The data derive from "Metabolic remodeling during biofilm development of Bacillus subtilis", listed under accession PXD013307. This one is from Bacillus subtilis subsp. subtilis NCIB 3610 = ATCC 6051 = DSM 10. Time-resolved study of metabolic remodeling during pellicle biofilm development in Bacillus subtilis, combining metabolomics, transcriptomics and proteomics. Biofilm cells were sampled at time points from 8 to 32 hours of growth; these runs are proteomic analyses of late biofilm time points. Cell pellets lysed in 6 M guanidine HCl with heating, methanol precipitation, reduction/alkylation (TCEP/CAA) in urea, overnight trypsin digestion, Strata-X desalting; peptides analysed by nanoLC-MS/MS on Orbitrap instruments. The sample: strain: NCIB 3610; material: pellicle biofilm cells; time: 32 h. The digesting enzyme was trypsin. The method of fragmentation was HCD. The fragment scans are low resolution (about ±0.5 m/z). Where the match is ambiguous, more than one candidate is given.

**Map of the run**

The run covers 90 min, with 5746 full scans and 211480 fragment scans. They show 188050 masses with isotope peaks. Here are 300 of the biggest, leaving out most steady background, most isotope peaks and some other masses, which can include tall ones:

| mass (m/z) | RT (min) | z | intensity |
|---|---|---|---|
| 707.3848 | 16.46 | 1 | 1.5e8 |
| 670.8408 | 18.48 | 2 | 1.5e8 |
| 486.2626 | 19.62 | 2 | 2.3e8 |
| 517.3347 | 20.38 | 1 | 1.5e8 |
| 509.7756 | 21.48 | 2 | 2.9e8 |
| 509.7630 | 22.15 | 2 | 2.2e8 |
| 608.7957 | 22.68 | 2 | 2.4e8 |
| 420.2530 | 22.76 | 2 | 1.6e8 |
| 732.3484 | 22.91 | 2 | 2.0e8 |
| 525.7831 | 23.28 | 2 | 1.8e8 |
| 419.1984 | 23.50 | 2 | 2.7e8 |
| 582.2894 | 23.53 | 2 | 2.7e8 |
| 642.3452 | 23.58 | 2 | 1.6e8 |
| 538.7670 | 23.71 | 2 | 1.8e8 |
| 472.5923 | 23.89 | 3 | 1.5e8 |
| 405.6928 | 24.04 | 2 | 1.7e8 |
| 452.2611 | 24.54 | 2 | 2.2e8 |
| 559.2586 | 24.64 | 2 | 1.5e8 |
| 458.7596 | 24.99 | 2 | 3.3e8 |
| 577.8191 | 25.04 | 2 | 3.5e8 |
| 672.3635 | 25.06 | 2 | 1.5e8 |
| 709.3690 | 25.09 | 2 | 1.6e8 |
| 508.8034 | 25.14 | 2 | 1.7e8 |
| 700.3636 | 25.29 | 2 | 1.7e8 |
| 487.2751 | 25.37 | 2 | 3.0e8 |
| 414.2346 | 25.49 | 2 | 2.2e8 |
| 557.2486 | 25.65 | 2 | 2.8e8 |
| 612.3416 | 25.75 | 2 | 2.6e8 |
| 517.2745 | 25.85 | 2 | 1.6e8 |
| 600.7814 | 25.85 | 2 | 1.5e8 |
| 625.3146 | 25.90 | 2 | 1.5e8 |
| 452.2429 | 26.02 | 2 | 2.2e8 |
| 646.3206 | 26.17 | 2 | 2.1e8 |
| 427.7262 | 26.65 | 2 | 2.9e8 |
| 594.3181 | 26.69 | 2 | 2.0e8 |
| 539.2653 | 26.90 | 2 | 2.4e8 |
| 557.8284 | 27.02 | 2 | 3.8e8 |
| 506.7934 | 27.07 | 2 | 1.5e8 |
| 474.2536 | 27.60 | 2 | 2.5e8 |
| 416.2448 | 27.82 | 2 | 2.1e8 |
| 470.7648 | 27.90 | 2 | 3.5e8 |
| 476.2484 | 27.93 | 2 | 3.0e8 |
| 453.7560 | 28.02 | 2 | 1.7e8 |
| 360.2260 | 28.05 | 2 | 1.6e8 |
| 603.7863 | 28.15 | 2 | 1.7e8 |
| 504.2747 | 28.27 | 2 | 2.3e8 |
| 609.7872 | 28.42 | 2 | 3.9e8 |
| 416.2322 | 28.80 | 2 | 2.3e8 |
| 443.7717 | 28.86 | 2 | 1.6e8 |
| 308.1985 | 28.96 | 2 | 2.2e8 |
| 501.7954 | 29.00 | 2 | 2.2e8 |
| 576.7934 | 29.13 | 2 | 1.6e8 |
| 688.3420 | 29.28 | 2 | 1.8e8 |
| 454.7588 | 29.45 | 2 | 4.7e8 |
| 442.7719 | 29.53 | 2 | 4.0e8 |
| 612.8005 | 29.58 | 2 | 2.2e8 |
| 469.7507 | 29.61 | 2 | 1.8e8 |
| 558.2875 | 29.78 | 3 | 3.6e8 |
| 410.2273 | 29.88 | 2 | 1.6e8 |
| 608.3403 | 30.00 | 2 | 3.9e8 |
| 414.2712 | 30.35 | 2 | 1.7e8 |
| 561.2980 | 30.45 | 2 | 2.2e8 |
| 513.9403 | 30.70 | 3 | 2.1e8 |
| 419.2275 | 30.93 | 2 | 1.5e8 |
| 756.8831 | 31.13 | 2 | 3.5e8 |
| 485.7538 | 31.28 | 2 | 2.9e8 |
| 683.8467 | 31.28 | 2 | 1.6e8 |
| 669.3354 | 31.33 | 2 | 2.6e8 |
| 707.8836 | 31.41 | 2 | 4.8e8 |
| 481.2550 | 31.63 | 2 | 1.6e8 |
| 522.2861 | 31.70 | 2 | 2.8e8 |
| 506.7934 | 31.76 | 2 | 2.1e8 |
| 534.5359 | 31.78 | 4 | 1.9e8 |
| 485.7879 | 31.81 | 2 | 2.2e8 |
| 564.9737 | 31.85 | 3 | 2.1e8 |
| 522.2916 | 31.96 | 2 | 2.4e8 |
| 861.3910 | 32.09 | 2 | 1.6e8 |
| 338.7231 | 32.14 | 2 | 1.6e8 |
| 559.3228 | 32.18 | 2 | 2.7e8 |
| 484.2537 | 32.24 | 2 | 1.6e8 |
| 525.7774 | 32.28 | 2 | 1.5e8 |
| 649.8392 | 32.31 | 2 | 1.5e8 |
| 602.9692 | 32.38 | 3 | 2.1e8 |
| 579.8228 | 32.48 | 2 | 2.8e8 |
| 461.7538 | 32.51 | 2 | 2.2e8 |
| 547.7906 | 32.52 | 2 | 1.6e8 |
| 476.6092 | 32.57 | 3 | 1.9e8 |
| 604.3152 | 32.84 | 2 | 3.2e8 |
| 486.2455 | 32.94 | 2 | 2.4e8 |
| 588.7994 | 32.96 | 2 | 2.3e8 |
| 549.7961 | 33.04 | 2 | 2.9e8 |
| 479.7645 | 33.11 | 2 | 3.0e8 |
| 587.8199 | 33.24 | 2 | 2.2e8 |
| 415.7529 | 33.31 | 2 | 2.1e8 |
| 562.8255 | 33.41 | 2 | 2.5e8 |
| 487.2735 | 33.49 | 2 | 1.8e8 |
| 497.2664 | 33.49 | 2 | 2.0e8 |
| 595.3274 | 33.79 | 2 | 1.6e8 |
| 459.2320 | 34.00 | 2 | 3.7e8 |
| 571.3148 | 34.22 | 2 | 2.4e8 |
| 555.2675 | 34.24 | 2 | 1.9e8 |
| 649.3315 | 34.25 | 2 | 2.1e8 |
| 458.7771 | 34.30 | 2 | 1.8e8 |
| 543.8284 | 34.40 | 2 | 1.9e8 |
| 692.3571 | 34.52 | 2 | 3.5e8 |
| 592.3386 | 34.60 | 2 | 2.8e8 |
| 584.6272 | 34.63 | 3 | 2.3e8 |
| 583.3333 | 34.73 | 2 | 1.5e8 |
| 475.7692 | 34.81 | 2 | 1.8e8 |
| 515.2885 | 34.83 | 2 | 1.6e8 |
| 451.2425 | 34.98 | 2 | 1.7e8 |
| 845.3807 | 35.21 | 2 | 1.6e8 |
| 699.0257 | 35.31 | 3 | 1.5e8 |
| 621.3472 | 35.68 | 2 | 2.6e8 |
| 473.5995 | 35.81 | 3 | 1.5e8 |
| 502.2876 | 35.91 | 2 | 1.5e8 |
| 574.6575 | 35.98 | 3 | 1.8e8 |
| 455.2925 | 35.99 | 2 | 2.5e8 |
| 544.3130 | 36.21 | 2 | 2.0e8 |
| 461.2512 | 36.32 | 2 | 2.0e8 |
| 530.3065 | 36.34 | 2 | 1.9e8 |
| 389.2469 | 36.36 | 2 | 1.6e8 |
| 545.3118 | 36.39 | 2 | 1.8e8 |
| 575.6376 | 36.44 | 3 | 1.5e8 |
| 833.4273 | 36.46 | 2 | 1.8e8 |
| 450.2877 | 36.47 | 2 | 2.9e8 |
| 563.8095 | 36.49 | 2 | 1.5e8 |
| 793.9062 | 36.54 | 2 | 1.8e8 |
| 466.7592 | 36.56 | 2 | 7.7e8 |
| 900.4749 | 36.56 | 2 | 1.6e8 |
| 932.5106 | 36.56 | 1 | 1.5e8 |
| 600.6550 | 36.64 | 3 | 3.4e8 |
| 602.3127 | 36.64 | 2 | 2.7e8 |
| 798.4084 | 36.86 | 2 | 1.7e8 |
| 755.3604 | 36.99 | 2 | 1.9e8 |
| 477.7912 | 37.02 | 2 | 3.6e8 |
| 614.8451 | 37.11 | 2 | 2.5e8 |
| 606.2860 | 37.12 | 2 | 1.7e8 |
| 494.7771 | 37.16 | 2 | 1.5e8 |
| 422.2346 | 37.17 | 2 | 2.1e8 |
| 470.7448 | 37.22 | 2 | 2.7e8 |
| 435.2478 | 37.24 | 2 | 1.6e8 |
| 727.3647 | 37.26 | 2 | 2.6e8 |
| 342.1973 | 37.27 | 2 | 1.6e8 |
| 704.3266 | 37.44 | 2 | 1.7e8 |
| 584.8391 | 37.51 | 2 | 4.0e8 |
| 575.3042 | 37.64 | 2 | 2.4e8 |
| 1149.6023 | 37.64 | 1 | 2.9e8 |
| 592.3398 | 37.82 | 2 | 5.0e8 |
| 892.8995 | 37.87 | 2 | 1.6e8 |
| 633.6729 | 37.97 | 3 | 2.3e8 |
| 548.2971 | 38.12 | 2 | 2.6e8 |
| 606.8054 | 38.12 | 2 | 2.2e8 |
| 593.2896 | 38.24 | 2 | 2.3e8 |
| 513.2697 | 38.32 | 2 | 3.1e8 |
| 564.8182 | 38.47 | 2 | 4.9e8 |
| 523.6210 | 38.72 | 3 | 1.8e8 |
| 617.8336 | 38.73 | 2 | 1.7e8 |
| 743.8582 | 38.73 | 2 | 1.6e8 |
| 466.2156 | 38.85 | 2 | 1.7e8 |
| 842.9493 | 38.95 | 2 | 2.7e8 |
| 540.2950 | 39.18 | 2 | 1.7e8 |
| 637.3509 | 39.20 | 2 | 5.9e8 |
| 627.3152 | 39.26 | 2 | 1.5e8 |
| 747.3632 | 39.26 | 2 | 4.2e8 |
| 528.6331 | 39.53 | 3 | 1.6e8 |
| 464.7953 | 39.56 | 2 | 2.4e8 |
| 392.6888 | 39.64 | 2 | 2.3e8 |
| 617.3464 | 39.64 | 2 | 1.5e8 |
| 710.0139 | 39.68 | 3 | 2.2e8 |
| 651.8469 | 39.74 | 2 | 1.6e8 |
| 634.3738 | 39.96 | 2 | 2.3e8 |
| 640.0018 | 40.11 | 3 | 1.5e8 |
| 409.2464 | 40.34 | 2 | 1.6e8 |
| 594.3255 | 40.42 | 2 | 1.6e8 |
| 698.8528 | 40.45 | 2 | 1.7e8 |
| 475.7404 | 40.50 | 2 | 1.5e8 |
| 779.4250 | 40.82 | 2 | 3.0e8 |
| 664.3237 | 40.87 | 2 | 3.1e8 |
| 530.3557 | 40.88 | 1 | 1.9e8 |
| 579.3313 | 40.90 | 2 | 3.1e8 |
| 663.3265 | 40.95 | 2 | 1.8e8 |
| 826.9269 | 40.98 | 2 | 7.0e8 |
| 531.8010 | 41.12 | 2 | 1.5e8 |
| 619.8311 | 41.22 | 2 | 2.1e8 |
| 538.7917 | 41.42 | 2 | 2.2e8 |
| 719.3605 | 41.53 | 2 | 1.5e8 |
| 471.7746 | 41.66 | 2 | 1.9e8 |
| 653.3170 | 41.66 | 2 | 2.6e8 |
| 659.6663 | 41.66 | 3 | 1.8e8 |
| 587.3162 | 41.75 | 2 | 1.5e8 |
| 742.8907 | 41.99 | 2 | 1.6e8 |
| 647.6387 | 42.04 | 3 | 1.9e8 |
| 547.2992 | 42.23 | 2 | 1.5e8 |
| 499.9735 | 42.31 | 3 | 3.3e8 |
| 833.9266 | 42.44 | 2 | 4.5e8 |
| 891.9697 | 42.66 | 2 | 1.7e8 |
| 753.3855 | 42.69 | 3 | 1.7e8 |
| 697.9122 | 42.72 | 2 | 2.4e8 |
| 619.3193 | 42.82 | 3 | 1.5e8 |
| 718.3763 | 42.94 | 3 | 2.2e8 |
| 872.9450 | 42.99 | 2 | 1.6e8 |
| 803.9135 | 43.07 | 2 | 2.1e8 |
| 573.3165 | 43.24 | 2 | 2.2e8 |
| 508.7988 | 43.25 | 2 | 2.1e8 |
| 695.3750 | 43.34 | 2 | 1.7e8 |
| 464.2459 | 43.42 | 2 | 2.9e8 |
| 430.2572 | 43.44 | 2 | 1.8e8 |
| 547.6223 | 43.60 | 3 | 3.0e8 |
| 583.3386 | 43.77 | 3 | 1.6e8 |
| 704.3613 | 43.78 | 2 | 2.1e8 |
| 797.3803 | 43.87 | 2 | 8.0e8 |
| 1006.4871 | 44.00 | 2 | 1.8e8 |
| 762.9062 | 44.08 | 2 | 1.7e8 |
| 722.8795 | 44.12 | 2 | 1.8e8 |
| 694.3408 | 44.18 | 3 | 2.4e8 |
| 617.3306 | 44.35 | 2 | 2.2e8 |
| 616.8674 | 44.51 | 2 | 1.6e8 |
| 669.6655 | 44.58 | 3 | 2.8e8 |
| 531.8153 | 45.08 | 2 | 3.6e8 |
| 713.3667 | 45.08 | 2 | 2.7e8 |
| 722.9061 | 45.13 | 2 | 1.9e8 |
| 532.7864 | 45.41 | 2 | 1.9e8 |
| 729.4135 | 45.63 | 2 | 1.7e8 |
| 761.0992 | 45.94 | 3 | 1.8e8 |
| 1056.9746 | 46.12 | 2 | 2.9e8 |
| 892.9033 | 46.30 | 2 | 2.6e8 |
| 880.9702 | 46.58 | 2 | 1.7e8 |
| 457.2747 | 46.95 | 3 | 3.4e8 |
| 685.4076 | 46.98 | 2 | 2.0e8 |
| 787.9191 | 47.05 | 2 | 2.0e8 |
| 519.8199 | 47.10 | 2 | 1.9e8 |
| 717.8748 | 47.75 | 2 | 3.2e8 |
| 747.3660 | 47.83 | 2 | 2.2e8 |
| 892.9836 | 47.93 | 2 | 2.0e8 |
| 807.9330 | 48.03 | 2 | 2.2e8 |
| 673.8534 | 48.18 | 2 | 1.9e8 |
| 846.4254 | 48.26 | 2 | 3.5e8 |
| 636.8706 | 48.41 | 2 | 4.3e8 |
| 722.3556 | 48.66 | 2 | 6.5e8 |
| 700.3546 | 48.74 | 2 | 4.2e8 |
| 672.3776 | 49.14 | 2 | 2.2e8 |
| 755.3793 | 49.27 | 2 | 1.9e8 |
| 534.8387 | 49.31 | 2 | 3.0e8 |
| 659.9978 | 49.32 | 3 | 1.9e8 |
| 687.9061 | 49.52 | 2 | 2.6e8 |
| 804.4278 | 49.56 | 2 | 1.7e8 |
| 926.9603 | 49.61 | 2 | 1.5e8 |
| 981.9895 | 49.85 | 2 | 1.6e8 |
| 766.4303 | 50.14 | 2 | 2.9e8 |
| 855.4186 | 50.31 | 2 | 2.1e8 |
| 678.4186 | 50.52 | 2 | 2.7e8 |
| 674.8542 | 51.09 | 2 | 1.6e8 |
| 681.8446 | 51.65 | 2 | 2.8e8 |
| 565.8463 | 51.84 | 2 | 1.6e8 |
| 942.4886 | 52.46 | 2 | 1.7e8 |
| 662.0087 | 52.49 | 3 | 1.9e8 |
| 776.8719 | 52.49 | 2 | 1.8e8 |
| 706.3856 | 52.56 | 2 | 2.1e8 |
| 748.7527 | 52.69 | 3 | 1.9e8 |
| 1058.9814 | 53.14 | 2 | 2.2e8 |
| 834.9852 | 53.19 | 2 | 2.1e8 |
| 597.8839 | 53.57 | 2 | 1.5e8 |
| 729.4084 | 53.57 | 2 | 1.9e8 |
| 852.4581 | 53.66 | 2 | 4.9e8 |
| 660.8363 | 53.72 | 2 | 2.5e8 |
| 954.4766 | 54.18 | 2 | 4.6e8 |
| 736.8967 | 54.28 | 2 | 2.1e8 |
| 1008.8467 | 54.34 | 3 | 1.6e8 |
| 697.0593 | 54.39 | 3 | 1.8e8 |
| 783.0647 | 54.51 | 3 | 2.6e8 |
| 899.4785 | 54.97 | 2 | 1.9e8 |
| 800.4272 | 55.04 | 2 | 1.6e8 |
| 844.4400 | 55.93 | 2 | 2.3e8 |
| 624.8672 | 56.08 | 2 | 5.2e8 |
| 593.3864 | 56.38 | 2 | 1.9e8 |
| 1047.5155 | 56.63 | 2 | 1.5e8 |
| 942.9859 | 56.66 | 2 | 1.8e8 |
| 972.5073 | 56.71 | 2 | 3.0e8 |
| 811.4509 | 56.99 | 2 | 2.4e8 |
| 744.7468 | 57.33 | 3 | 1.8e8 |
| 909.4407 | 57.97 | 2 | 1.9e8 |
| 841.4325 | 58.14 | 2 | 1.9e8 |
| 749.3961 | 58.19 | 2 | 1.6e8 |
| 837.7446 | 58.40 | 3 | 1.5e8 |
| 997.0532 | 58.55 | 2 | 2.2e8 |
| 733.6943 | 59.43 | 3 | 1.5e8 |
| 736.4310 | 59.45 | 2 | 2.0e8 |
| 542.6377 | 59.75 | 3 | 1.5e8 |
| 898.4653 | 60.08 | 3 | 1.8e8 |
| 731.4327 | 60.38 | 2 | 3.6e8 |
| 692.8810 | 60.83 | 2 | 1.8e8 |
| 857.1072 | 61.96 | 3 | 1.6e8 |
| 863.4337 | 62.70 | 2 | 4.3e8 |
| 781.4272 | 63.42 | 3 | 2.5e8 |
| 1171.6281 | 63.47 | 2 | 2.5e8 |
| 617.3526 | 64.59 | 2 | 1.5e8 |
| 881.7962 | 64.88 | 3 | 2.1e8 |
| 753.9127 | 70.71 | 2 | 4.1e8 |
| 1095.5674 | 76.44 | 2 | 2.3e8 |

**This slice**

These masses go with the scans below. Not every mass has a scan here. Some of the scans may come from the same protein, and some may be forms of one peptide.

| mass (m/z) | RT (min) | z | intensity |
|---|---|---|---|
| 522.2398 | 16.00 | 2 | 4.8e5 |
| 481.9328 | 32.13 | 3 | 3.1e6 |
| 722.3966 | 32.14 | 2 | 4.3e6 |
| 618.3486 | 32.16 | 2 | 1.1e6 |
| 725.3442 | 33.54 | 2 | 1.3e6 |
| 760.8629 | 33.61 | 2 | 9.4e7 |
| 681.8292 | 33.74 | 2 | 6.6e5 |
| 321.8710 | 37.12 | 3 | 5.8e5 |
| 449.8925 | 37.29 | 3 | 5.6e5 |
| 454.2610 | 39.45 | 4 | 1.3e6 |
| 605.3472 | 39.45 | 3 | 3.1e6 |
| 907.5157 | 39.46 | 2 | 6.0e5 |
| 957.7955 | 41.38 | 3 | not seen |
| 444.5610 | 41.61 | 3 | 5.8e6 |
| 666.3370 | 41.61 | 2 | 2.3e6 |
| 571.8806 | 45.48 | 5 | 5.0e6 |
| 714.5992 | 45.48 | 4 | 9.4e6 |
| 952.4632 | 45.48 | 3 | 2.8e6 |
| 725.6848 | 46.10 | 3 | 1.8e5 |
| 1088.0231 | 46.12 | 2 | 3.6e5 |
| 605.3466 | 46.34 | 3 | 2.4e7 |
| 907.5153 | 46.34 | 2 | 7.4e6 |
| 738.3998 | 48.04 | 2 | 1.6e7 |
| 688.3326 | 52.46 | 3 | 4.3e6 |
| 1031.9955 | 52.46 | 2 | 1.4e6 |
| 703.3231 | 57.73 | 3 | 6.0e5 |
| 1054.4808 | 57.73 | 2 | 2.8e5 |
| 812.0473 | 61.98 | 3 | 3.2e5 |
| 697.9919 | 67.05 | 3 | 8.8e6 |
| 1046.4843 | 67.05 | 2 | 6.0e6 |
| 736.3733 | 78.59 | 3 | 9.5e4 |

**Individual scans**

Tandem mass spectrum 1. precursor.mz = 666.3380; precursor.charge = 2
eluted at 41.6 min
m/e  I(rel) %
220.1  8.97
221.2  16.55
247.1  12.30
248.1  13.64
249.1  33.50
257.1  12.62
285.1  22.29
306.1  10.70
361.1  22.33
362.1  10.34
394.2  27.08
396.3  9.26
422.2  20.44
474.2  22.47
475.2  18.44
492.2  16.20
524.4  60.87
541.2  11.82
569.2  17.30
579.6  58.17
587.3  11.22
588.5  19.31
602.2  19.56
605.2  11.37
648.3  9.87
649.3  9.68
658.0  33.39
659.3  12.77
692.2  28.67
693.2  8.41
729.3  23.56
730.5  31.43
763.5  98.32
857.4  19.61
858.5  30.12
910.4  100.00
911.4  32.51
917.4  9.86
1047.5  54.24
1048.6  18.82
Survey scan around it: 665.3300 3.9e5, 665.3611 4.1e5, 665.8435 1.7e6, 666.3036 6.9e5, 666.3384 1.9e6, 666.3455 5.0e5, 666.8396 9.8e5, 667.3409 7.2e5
Peak annotations:
  306.1 y2
  492.2 y3
  605.2 y4
  692.2 y5
  763.5 y6
  910.4 y7
  1047.5 y8
  524.4 y8++
  588.5 y9++
  285.1 b3
  422.2 b4
  569.2 b5
  474.2 y3-H2O
  587.3 y4-H2O
  257.1 a3
  394.2 a4
  693.2 y5 M+1
  911.4 y7 M+1
  1048.6 y8 M+1
Leading candidate: GVQHFASLWMR
Estimated probability: 99%

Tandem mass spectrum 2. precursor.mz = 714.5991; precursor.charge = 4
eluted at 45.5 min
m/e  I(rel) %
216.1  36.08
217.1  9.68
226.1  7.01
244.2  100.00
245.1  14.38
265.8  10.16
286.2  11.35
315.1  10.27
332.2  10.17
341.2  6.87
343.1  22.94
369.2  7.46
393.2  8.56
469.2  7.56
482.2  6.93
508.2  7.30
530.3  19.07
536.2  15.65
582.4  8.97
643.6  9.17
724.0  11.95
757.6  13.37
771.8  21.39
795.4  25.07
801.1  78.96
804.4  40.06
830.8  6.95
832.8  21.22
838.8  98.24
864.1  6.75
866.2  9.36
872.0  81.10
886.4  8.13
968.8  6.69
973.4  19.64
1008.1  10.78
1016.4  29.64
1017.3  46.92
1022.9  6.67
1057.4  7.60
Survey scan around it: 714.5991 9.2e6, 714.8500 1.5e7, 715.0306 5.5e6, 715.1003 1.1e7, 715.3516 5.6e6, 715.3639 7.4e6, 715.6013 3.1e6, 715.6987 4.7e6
Peak annotations:
  332.2 y3
  469.2 y4
  1016.4 y17++
  724.0 y18+++
  771.8 y20+++
  801.1 y21+++
  838.8 y22+++
  244.2 b2
  343.1 b3
  1022.9 b18++
  226.1 b2-H2O
  582.4 b6-H2O
  216.1 a2
  315.1 a3 or y3-NH3
Leading candidate: GWVLSGSHPFQFEMGIDRENVHQGK
Estimated probability: 90%

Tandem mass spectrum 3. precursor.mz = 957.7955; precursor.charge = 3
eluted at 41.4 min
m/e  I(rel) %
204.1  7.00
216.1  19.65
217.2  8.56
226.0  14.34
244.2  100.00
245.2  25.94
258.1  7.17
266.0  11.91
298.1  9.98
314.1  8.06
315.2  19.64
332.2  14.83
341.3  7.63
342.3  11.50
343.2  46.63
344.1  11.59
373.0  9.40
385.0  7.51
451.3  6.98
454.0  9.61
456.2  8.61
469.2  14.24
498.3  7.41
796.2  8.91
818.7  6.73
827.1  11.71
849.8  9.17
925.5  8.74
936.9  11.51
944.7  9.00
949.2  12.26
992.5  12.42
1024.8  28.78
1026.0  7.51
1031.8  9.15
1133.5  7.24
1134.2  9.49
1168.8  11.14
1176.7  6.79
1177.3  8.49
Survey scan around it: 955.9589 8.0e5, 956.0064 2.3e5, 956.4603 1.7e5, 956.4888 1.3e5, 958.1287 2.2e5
Compared with scan 2, this peptide measures about 16.00 Da heavier. Recurring here: that scan's b2, b3, y3 and y4. Moved by the same mass, divided by the ion's charge: scan 2's y17++ to 1024.8.
Peak annotations:
  204.1 y2
  332.2 y3
  469.2 y4
  1024.8 y17++
  244.2 b2
  343.2 b3
  456.2 b4
  314.1 y3-H2O
  451.3 y4-H2O
  226.0 b2-H2O
  216.1 a2
  315.2 a3 or y3-NH3
Leading candidate: GWVLSGSHPFQFEM(+15.99)GIDRENVHQGK
Estimated probability: 90%

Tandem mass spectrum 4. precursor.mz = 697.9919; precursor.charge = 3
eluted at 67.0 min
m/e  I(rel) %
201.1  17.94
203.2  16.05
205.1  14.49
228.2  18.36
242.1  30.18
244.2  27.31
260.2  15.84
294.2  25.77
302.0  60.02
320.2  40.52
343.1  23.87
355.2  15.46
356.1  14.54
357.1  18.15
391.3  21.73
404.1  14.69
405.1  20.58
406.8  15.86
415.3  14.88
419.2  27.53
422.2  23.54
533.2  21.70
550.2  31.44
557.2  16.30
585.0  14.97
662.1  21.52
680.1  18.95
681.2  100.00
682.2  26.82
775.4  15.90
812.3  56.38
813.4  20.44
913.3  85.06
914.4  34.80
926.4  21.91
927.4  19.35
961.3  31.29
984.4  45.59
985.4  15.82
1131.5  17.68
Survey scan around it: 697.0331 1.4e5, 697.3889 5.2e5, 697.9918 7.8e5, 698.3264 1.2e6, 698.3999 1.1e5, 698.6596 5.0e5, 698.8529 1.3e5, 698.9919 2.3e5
Peak annotations:
  294.2 y2
  422.2 y3
  550.2 y4
  681.2 y5
  812.3 y6
  406.8 y6++
  913.3 y7
  984.4 y8
  1131.5 y9
  320.2 b3
  419.2 b4
  662.1 b6
  775.4 b7
  961.3 b9
  404.1 y3-H2O
  405.1 y3-NH3
  533.2 y4-NH3
  557.2 y9-H2O++
  302.0 b3-H2O
  682.2 y5 M+1
  813.4 y6 M+1
  914.4 y7 M+1
  985.4 y8 M+1
Leading candidate: STMVQDIGEFATMMQQFK
Estimated probability: 99%

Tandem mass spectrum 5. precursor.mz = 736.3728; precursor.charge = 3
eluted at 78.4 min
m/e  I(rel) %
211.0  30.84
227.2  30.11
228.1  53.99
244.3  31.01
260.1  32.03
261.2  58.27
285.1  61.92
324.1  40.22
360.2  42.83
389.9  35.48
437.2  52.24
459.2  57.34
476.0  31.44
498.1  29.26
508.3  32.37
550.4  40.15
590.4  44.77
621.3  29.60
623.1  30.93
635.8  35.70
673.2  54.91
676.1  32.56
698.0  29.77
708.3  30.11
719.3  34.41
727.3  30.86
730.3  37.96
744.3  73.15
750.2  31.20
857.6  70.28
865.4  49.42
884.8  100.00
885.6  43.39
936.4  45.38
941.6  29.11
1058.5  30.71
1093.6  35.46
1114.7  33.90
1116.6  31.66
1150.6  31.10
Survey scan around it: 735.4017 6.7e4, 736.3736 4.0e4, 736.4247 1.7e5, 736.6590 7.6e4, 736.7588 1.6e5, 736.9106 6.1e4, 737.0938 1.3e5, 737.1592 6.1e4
Peak annotations: none
Leading candidate: no peptide assigned

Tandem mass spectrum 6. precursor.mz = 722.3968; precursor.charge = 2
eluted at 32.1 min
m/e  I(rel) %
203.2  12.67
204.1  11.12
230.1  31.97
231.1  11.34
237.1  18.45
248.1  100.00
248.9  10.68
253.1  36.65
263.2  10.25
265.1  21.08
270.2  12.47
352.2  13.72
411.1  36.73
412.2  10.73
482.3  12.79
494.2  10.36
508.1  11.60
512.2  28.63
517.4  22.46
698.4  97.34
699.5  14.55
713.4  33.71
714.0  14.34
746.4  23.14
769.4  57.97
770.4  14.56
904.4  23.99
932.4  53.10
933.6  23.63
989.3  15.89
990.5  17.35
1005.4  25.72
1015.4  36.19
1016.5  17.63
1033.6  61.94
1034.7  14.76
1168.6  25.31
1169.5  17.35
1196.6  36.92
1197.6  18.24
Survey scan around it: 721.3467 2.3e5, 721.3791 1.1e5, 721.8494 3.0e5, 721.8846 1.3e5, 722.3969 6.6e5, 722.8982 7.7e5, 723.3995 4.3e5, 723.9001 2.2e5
Peak annotations:
  248.1 y2
  411.1 y3
  512.2 y4
  746.4 y6
  270.2 b2
  482.3 b4
  698.4 b6
  769.4 b7
  932.4 b8
  1033.6 b9
  517.4 b9++
  1196.6 b10
  230.1 y2-H2O
  494.2 y4-H2O
  253.1 b2-NH3
  352.2 b3-NH3
  1168.6 a10
  713.4 precursor-H2O++
  412.2 y3 M+1
  699.5 b6 M+1
  770.4 b7 M+1
  933.6 b8 M+1
  1034.7 b9 M+1
  1197.6 b10 M+1
Leading candidate: IRVITDAYTYTK
Estimated probability: 99%

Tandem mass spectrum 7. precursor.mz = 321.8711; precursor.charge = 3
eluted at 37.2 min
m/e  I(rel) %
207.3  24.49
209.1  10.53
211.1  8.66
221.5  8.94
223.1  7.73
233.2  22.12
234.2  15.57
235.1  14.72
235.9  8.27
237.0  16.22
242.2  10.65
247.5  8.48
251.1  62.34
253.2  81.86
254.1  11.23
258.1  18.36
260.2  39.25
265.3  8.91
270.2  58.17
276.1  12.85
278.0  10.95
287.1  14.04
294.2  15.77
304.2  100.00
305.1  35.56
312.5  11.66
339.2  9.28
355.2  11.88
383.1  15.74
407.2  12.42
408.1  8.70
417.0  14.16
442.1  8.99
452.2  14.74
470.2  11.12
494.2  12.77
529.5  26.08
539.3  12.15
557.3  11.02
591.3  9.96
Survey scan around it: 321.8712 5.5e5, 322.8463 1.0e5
Peak annotations:
  260.2 y2
  407.2 y3
  494.2 y4
  270.2 b2
  470.2 b4
  557.3 b5
  253.2 b2-NH3
  539.3 b5-H2O
  355.2 a3
Leading candidate: LRLSSFIK
Estimated probability: 99%

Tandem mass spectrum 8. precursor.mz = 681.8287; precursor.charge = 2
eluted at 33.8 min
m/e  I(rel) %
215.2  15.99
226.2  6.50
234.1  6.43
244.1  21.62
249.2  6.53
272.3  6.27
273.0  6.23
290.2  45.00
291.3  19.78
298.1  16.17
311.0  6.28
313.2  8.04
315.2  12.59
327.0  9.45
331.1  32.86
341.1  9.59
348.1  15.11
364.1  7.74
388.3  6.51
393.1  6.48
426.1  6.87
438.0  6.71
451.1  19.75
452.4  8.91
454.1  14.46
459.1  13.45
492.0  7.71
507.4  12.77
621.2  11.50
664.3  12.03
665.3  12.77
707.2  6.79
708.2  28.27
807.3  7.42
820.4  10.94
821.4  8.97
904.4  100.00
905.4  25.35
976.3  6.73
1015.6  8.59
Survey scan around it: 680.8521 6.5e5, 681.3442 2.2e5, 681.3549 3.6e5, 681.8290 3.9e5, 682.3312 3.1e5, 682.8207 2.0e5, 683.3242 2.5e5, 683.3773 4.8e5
Peak annotations:
  364.1 y3
  451.1 y4
  621.2 y6
  311.0 y6++
  708.2 y7
  807.3 y8
  904.4 y9
  331.1 b3
  459.1 b4
  905.4 y9 M+1
Leading candidate: SGWQPVSGISGC(+57.02)K
Estimated probability: 99%

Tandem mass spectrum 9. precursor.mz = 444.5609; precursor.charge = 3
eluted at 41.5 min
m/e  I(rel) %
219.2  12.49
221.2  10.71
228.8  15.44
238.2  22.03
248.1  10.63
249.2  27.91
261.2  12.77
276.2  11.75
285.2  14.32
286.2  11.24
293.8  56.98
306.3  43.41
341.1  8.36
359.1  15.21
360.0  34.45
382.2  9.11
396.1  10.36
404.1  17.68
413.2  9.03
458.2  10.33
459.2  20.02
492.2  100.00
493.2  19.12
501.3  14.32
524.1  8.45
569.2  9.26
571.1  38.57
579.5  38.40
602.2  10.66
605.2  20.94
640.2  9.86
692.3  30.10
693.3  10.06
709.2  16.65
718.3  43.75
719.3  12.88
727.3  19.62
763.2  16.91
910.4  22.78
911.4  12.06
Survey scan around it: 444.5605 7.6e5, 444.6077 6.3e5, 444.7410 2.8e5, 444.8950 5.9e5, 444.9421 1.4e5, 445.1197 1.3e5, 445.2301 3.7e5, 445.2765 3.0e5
The same neutral mass as scan 1, in a different charge state and at about the same time. Recurring here: that scan's b5, y3, y4, y5, y6, y7 and y8++.
Peak annotations:
  492.2 y3
  605.2 y4
  692.3 y5
  763.2 y6
  382.2 y6++
  910.4 y7
  524.1 y8++
  569.2 b5
  640.2 b6
  727.3 b7
  579.5 b10++
  404.1 b4-H2O
  276.2 b5-H2O++
  709.2 b7-H2O
  285.2 b5++ or b3
  493.2 y3 M+1
  693.3 y5 M+1
  911.4 y7 M+1
Leading candidate: GVQHFASLWMR
Estimated probability: 99%

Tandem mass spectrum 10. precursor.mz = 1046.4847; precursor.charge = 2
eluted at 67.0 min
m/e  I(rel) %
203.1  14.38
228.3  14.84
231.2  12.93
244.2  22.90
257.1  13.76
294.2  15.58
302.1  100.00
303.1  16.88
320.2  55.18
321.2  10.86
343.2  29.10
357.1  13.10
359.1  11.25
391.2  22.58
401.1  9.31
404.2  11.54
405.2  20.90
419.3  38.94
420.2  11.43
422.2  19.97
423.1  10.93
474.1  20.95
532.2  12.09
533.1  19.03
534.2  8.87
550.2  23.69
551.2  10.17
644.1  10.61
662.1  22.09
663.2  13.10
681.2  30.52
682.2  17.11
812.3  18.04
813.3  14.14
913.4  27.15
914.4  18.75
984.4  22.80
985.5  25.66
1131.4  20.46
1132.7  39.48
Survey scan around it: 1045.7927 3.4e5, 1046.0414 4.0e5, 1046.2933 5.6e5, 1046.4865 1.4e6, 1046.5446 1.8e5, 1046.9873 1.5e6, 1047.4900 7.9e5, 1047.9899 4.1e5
The same neutral mass as scan 4, in a different charge state and at about the same time. Recurring here: that scan's y2, y3, y4, y5, y6, y7, y8 and y9.
Peak annotations:
  294.2 y2
  422.2 y3
  550.2 y4
  681.2 y5
  812.3 y6
  913.4 y7
  984.4 y8
  1131.4 y9
  320.2 b3
  419.3 b4
  662.1 b6
  404.2 y3-H2O
  405.2 y3-NH3
  532.2 y4-H2O
  533.1 y4-NH3
  302.1 b3-H2O
  401.1 b4-H2O
  644.1 b6-H2O
  391.2 a4
  420.2 b4 M+1
  534.2 y4-NH3 M+1
  551.2 y4 M+1
  682.2 y5 M+1
  914.4 y7 M+1
Leading candidate: STMVQDIGEFATMMQQFK
Estimated probability: 99%

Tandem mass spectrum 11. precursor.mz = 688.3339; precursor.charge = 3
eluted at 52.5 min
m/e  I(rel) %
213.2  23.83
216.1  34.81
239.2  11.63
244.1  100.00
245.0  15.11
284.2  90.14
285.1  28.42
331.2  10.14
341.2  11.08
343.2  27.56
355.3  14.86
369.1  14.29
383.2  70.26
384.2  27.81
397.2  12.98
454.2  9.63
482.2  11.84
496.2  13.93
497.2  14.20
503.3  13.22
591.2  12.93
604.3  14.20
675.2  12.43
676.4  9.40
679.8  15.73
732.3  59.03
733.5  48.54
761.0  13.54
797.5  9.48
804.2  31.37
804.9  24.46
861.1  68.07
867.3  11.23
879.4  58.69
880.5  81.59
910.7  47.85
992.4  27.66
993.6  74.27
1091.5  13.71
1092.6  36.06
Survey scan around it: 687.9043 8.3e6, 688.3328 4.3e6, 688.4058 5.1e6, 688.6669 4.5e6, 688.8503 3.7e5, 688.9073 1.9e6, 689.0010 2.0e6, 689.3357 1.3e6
Peak annotations:
  591.2 y5
  867.3 y7
  732.3 y12++
  761.0 y13++
  804.2 y14++
  861.1 y15++
  910.7 y16++
  244.1 b2
  343.2 b3
  679.8 y11-H2O++
  216.1 a2
Leading candidate: GWVLSGSHPFQFEMGIDR
Estimated probability: 90%

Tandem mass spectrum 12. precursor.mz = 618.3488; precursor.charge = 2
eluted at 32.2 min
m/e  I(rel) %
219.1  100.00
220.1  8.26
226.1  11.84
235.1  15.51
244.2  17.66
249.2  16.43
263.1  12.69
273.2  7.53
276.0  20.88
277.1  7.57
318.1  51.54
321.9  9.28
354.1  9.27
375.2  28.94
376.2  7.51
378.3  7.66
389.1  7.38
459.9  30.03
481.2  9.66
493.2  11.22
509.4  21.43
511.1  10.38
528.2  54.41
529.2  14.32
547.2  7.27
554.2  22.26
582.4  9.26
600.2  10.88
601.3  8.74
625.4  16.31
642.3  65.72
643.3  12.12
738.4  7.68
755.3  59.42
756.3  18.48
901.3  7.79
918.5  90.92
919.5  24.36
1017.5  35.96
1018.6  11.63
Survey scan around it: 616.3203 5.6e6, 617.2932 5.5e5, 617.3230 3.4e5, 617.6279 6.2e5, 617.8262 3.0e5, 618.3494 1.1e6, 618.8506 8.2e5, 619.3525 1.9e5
Peak annotations:
  528.2 y4
  642.3 y5
  321.9 y5++
  755.3 y6
  378.3 y6++
  918.5 y7
  459.9 y7++
  1017.5 y8
  509.4 y8++
  219.1 b2
  318.1 b3
  481.2 b4
  738.4 y6-NH3
  901.3 y7-NH3
  529.2 y4 M+1
  643.3 y5 M+1
  756.3 y6 M+1
  919.5 y7 M+1
  1018.6 y8 M+1
Leading candidate: AFVYINPQKR
Estimated probability: 99%

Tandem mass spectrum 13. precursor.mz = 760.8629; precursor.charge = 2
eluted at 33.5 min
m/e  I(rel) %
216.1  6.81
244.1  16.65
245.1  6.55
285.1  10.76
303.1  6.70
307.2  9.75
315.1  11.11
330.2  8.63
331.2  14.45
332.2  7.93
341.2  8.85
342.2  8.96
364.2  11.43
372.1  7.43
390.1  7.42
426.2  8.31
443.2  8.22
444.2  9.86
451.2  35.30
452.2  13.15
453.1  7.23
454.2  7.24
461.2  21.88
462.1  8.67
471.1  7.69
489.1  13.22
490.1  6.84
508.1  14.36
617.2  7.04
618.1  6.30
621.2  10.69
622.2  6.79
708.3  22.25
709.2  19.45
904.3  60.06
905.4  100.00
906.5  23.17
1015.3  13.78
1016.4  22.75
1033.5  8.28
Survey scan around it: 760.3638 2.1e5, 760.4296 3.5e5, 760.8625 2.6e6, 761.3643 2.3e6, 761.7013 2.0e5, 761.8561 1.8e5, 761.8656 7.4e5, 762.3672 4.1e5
Compared with scan 8, this peptide measures about 158.07 Da heavier. The peaks in common include scan 8's y3, y4, y6, y7 and y9. Moved by the same mass: scan 8's b3 to 489.1 (b5 here), b4 to 617.2 (b6 here).
Peak annotations:
  307.2 y2
  364.2 y3
  451.2 y4
  621.2 y6
  708.3 y7
  904.3 y9
  303.1 b4
  489.1 b5
  617.2 b6
  285.1 b4-H2O
  471.1 b5-H2O
  461.2 a5
  452.2 y4 M+1
Leading candidate: ASSGWQPVSGISGC(+57.02)K
Estimated probability: 99%

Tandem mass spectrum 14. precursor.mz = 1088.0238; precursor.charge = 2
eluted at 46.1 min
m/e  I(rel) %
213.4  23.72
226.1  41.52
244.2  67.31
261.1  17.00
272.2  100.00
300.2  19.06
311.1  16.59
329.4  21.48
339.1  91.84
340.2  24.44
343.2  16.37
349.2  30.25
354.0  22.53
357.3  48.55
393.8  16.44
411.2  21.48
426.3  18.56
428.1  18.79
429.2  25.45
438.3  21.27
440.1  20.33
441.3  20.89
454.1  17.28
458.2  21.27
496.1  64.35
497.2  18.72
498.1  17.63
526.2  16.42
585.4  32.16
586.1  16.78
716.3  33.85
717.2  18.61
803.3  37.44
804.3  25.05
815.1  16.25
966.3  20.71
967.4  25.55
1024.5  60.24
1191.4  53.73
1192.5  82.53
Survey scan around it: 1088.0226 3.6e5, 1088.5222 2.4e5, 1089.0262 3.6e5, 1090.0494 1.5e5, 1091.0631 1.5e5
Peak annotations:
  349.2 y3
  496.1 y4
  716.3 y6
  803.3 y7
  966.3 y8
  1191.4 y10
  244.2 b3
  357.3 b4
  585.4 b6
  226.1 b3-H2O
  339.1 b4-H2O
  438.3 b5-H2O
  1192.5 b13-NH3
  428.1 a5
  497.2 y4 M+1
  717.2 y6 M+1
  804.3 y7 M+1
Leading candidate: GVSIVEGGDIGPQYSGYFSSR
Estimated probability: 90%

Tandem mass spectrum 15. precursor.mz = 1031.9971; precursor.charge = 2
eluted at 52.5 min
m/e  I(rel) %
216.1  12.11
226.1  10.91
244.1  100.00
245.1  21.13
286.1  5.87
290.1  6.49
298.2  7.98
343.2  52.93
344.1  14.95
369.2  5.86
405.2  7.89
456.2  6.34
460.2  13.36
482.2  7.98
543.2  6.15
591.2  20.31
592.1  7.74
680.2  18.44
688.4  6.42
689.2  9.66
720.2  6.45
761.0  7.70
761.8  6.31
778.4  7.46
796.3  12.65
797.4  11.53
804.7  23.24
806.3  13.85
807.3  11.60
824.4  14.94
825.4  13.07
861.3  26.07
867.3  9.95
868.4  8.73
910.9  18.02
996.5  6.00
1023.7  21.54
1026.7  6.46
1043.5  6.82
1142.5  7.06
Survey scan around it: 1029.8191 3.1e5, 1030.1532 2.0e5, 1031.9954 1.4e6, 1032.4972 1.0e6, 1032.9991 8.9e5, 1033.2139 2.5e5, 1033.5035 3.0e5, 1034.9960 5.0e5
Same neutral mass as scan 11, in a different charge state and at about the same time. Shared peaks include scan 11's b2, b3, y5, y7, y13++ and y16++.
Peak annotations:
  290.1 y2
  460.2 y4
  591.2 y5
  720.2 y6
  867.3 y7
  1142.5 y9
  761.0 y13++
  910.9 y16++
  244.1 b2
  343.2 b3
  456.2 b4
  543.2 b5
  824.4 b8
  226.1 b2-H2O
  806.3 b8-H2O
  216.1 a2
  592.1 y5 M+1
Leading candidate: GWVLSGSHPFQFEMGIDR
Estimated probability: 99%

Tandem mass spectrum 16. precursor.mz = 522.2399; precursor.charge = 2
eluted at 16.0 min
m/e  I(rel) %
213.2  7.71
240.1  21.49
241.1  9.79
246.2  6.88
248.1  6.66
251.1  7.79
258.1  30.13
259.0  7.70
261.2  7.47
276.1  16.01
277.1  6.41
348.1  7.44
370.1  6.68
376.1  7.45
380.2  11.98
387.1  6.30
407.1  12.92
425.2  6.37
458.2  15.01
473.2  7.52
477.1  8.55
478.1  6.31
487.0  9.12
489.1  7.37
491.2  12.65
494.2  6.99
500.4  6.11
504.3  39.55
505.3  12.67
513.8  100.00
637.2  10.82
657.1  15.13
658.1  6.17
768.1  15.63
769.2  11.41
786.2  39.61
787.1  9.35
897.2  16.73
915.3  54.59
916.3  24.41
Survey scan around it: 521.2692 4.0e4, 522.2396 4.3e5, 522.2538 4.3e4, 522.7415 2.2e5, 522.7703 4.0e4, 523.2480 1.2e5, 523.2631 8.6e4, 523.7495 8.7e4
Peak annotations:
  276.1 y2
  407.1 y3
  657.1 y5
  786.2 y6
  915.3 y7
  458.2 y7++
  258.1 b2
  387.1 b3
  637.2 b5
  768.1 b6
  897.2 b7
  240.1 b2-H2O
  370.1 b3-NH3
  658.1 y5 M+1
  787.1 y6 M+1
  916.3 y7 M+1
Leading candidate: KEESYMEK
Estimated probability: 99%

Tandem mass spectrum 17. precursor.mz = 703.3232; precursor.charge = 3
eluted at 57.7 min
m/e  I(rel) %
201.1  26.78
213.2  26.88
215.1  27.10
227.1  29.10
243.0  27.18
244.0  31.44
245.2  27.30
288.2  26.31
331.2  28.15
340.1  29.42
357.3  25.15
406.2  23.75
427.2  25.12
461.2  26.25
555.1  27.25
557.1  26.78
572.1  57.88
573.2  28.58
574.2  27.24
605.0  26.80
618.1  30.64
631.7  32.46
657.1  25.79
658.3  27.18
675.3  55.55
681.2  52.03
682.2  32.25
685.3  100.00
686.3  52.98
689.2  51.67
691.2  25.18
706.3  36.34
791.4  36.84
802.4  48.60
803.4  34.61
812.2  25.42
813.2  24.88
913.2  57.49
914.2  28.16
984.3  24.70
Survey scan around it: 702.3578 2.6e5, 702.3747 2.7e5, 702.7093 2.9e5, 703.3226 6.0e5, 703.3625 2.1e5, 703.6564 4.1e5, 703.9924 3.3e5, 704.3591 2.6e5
Relative to scan 10, the neutral mass is about 15.99 Da heavier. Recurring here: that scan's y5, y6, y7 and y8.
Peak annotations:
  681.2 y5
  812.2 y6
  913.2 y7
  984.3 y8
  791.4 b7
  914.2 y7 M+1
Leading candidate: STM(+15.99)VQDIGEFATMMQQFK
Estimated probability: 90%

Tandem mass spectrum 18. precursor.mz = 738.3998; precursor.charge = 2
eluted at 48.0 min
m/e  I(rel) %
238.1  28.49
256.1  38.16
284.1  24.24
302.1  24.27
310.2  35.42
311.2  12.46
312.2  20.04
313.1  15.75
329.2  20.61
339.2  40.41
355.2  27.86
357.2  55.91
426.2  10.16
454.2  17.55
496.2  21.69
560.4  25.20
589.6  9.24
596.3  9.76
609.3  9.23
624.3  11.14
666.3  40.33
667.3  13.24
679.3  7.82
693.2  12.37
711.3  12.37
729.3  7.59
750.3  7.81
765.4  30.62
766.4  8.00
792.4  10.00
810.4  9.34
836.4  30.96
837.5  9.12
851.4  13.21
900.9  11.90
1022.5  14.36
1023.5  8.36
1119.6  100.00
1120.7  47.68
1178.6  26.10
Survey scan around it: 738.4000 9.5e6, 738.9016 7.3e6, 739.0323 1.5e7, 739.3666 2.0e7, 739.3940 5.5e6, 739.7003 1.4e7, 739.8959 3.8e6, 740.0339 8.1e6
Peak annotations:
  310.2 y2
  496.2 y4
  609.3 y5
  666.3 y6
  765.4 y7
  836.4 y8
  1022.5 y9
  1119.6 y10
  560.4 y10++
  256.1 b3
  357.2 b4
  454.2 b5
  711.3 b7
  810.4 b8
  238.1 b3-H2O
  339.2 b4-H2O
  693.2 b7-H2O
  792.4 b8-H2O
  329.2 a4
  426.2 a5
  729.3 precursor-H2O++
  667.3 y6 M+1
  766.4 y7 M+1
  837.5 y8 M+1
  1023.5 y9 M+1
  1120.7 y10 M+1
Leading candidate: PTGTPWAVGLSVYK
Estimated probability: 99%

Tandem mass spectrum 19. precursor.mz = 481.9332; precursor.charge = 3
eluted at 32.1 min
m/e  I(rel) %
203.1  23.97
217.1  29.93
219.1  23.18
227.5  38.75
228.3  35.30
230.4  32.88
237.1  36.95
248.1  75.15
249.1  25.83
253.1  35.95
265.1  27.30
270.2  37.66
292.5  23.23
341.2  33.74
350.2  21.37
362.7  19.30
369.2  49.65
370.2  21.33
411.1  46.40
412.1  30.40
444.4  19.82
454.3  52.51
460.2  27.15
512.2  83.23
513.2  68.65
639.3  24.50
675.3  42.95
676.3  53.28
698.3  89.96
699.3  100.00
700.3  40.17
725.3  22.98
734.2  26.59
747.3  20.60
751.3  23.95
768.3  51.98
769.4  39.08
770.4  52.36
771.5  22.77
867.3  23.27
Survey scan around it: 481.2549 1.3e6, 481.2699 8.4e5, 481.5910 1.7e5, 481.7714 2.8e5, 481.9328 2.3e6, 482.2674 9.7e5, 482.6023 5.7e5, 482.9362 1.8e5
The same neutral mass as scan 6, at another charge and at about the same time. Shared peaks include that scan's b2, b6, y2, y3 and y4.
Peak annotations:
  248.1 y2
  411.1 y3
  512.2 y4
  675.3 y5
  444.4 y11+++
  270.2 b2
  369.2 b3
  698.3 b6
  350.2 b6++
  253.1 b2-NH3
  341.2 a3
Leading candidate: IRVITDAYTYTK
Estimated probability: 99%

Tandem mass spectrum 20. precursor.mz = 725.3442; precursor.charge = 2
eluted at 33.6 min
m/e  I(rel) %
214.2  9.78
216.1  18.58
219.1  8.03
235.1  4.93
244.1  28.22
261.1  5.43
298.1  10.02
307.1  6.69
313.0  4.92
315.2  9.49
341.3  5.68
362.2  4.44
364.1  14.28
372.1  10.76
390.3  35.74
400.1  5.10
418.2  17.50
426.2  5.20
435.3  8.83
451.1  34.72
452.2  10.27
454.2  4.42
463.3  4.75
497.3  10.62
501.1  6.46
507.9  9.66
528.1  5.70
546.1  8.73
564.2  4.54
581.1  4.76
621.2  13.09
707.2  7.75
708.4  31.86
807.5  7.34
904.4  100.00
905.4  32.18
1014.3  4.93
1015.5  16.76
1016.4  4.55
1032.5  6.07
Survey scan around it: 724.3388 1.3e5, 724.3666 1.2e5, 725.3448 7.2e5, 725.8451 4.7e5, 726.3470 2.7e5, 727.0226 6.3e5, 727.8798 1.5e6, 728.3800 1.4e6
Against scan 13, the neutral mass is about 71.04 Da lighter. Recurring here: scan 13's y2, y3, y4, y6, y7 and y9. Moved by the same mass: that scan's b5 to 418.2 (b4 here), b6 to 546.1 (b5 here).
Peak annotations:
  307.1 y2
  364.1 y3
  451.1 y4
  564.2 y5
  621.2 y6
  708.4 y7
  807.5 y8
  904.4 y9
  1032.5 y10
  418.2 b4
  546.1 b5
  1015.5 y10-NH3
  507.9 y10-H2O++
  214.2 b3-H2O
  400.1 b4-H2O
  528.1 b5-H2O
  390.3 a4
  452.2 y4 M+1
  905.4 y9 M+1
  1016.4 y10-NH3 M+1
Leading candidate: SSGWQPVSGISGC(+57.02)K
Estimated probability: 99%

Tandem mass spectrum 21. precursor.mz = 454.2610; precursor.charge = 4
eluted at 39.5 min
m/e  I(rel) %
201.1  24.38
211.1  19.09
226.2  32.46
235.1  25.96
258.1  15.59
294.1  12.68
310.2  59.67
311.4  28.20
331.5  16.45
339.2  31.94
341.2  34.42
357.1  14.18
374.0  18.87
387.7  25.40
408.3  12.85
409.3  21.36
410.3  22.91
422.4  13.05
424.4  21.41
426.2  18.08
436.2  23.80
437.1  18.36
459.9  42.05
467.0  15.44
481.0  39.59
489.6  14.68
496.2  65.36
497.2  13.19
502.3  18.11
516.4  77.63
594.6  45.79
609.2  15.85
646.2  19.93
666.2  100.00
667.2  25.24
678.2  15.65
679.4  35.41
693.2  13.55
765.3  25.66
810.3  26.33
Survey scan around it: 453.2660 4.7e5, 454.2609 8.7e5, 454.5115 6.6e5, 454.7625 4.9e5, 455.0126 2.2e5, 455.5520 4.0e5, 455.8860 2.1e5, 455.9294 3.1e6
Relative to scan 18, this peptide measures about 338.23 Da heavier. The peaks in common include scan 18's y2, y4, y5, y6 and y7.
Peak annotations:
  310.2 y2
  409.3 y3
  496.2 y4
  609.2 y5
  666.2 y6
  765.3 y7
  211.1 b2
  339.2 b3
  436.2 b4
  489.6 b9++
  387.7 b8-H2O++
  481.0 b9-H2O++
  516.4 b10-H2O++
  408.3 a4
  497.2 y4 M+1
  667.2 y6 M+1
Leading candidate: LPKPTGTPWAVGLSVYK
Estimated probability: 99%

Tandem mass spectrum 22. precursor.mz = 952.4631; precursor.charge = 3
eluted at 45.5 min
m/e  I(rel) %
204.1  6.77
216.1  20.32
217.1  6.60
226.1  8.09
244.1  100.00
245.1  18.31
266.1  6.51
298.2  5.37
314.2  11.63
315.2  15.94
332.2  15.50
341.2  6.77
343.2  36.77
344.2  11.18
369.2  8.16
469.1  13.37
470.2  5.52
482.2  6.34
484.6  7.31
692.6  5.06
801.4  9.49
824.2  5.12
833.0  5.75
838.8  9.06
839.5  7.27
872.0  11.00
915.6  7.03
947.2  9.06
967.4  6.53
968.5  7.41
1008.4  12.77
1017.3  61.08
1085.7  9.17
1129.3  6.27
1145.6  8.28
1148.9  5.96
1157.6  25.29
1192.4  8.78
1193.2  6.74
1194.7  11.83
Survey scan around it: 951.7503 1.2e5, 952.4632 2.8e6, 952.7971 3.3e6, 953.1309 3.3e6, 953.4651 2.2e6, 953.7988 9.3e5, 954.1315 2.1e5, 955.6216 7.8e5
Same neutral mass as scan 2, in a different charge state and at about the same time. Recurring here: that scan's b2, b3, y3, y4 and y22+++.
Peak annotations:
  204.1 y2
  332.2 y3
  469.1 y4
  967.4 y8
  484.6 y8++
  692.6 y12++
  968.5 y16++
  838.8 y22+++
  244.1 b2
  343.2 b3
  824.2 b8
  314.2 y3-H2O
  226.1 b2-H2O
  216.1 a2
  315.2 a3 or y3-NH3
  470.2 y4 M+1
Leading candidate: GWVLSGSHPFQFEMGIDRENVHQGK
Estimated probability: 90%

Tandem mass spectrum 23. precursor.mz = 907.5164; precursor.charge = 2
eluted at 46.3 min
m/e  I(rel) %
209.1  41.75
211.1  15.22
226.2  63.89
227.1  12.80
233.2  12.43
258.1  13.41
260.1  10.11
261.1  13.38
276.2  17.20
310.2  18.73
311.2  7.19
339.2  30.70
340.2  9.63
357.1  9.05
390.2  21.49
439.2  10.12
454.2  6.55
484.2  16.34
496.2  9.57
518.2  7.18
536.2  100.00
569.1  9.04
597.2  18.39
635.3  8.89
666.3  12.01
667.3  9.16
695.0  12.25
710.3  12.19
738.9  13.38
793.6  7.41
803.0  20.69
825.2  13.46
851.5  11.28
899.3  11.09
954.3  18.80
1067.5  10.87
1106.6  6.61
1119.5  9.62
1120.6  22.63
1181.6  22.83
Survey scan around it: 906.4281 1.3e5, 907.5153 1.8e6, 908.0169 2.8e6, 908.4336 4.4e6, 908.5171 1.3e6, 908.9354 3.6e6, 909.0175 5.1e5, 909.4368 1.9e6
The same neutral mass as scan 21, at another charge, but 7 min later. Shared peaks include that scan's b2, b3, y2, y4 and y6.
Peak annotations:
  310.2 y2
  496.2 y4
  666.3 y6
  1119.5 y10
  211.1 b2
  339.2 b3
  793.6 y15-H2O++
  899.3 precursor-NH3++
Leading candidate: LPKPTGTPWAVGLSVYK
Estimated probability: 90%

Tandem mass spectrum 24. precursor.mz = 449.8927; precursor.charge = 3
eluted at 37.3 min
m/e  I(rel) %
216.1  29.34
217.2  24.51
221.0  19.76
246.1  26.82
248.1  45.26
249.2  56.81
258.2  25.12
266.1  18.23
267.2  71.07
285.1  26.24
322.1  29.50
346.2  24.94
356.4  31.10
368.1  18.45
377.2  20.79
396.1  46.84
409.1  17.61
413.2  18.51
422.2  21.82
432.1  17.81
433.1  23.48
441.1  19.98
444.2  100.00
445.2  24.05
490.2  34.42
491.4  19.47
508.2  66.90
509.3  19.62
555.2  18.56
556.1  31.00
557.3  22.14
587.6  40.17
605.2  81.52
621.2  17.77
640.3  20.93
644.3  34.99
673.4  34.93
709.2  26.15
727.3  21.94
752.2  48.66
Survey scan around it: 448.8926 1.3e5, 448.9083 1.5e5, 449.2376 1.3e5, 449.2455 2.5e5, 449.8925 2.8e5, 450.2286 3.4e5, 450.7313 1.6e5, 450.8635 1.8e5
Relative to scan 1, the neutral mass is about 15.99 Da heavier. Recurring here: that scan's b4. Shifted by that mass: that scan's y2 to 322.1, y3 to 508.2, y4 to 621.2.
Peak annotations:
  322.1 y2
  508.2 y3
  621.2 y4
  422.2 b4
  640.3 b6
  727.3 b7
  587.6 b10++
  490.2 y3-H2O
  285.1 b3 or b5++
  444.2 precursor-H2O+++
  509.3 y3 M+1
Leading candidate: GVQHFASLWM(+15.99)R
Estimated probability: 99%

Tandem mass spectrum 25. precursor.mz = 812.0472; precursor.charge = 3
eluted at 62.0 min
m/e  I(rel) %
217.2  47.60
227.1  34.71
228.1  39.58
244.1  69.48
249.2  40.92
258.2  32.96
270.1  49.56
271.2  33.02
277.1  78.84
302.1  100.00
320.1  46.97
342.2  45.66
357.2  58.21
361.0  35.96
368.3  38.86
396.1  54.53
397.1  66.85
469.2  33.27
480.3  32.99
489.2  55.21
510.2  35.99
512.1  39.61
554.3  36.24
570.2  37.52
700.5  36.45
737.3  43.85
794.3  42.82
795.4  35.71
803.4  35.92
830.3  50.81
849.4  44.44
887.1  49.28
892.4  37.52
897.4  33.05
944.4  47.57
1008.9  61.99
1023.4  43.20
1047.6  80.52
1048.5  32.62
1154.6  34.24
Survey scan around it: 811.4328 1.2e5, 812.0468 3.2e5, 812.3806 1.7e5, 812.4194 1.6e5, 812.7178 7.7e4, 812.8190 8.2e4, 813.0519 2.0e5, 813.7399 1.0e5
Relative to scan 10, the neutral mass is about 342.16 Da heavier. The peaks in common include that scan's b3. Shifted by that mass: that scan's y4 to 892.4 (y7 here), y5 to 1023.4 (y8 here), y6 to 1154.6 (y9 here).
Peak annotations:
  361.0 y3
  489.2 y4
  892.4 y7
  1023.4 y8
  1154.6 y9
  737.3 y12++
  830.3 y14++
  887.1 y15++
  944.4 y16++
  1008.9 y17++
  320.1 b3
Leading candidate: STMVQDIGEFATMMQQFKADR
Estimated probability: 99%

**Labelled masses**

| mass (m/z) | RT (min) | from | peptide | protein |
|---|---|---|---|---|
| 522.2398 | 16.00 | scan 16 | KEESYMEK | ybfP |
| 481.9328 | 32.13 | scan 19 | IRVITDAYTYTK | yqgA |
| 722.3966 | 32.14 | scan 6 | IRVITDAYTYTK | yqgA |
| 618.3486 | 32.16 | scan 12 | AFVYINPQKR | yqgA |
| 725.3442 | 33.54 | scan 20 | SSGWQPVSGISGC(+57.02)K | yqgA |
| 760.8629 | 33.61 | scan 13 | ASSGWQPVSGISGC(+57.02)K | yqgA |
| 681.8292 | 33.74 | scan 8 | SGWQPVSGISGC(+57.02)K | yqgA |
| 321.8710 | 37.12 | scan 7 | LRLSSFIK | ybfP |
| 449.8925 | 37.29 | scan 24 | GVQHFASLWM(+15.99)R | ybfP |
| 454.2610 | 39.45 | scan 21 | LPKPTGTPWAVGLSVYK | yqgA |
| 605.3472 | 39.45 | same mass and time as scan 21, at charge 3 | LPKPTGTPWAVGLSVYK | yqgA |
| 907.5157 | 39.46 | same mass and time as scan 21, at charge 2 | LPKPTGTPWAVGLSVYK | yqgA |
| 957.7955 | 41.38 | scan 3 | GWVLSGSHPFQFEM(+15.99)GIDRENVHQGK | ybfP |
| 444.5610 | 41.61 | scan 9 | GVQHFASLWMR | ybfP |
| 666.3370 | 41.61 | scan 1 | GVQHFASLWMR | ybfP |
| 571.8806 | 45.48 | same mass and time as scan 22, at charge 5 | GWVLSGSHPFQFEMGIDRENVHQGK | ybfP |
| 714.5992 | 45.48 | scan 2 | GWVLSGSHPFQFEMGIDRENVHQGK | ybfP |
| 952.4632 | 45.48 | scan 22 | GWVLSGSHPFQFEMGIDRENVHQGK | ybfP |
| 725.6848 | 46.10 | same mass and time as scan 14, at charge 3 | GVSIVEGGDIGPQYSGYFSSR | yqgA |
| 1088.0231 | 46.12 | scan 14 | GVSIVEGGDIGPQYSGYFSSR | yqgA |
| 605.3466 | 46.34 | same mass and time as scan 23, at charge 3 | LPKPTGTPWAVGLSVYK | yqgA |
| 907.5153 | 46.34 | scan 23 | LPKPTGTPWAVGLSVYK | yqgA |
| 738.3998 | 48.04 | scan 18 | PTGTPWAVGLSVYK | yqgA |
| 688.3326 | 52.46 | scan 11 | GWVLSGSHPFQFEMGIDR | ybfP |
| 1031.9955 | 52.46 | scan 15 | GWVLSGSHPFQFEMGIDR | ybfP |
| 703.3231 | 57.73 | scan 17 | STM(+15.99)VQDIGEFATMMQQFK | ybfP |
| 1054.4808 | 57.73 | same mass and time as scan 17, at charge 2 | STM(+15.99)VQDIGEFATMMQQFK | ybfP |
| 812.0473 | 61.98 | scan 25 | STMVQDIGEFATMMQQFKADR | ybfP |
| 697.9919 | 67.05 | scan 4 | STMVQDIGEFATMMQQFK | ybfP |
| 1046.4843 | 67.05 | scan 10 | STMVQDIGEFATMMQQFK | ybfP |
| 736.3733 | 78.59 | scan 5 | unassigned | - |

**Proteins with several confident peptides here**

- Scans 1, 2, 3, 4, 7, 9, 10, 11, 15, 16, 17, 22, 24 and 25: 7 peptides of Uncharacterized HTH-type transcriptional regulator YbfP (ybfP, O31456). These scans cover residues 114-121, 125-149, 156-176, 182-189 and 192-202 of its 295 residues.
- Scans 6, 8, 12, 13, 14, 18, 19, 20, 21 and 23: 8 peptides of Cell wall-binding protein YqgA (yqgA, P54484). These scans cover residues 29-55, 79-99, 110-126 and 133-142 of its 142 residues.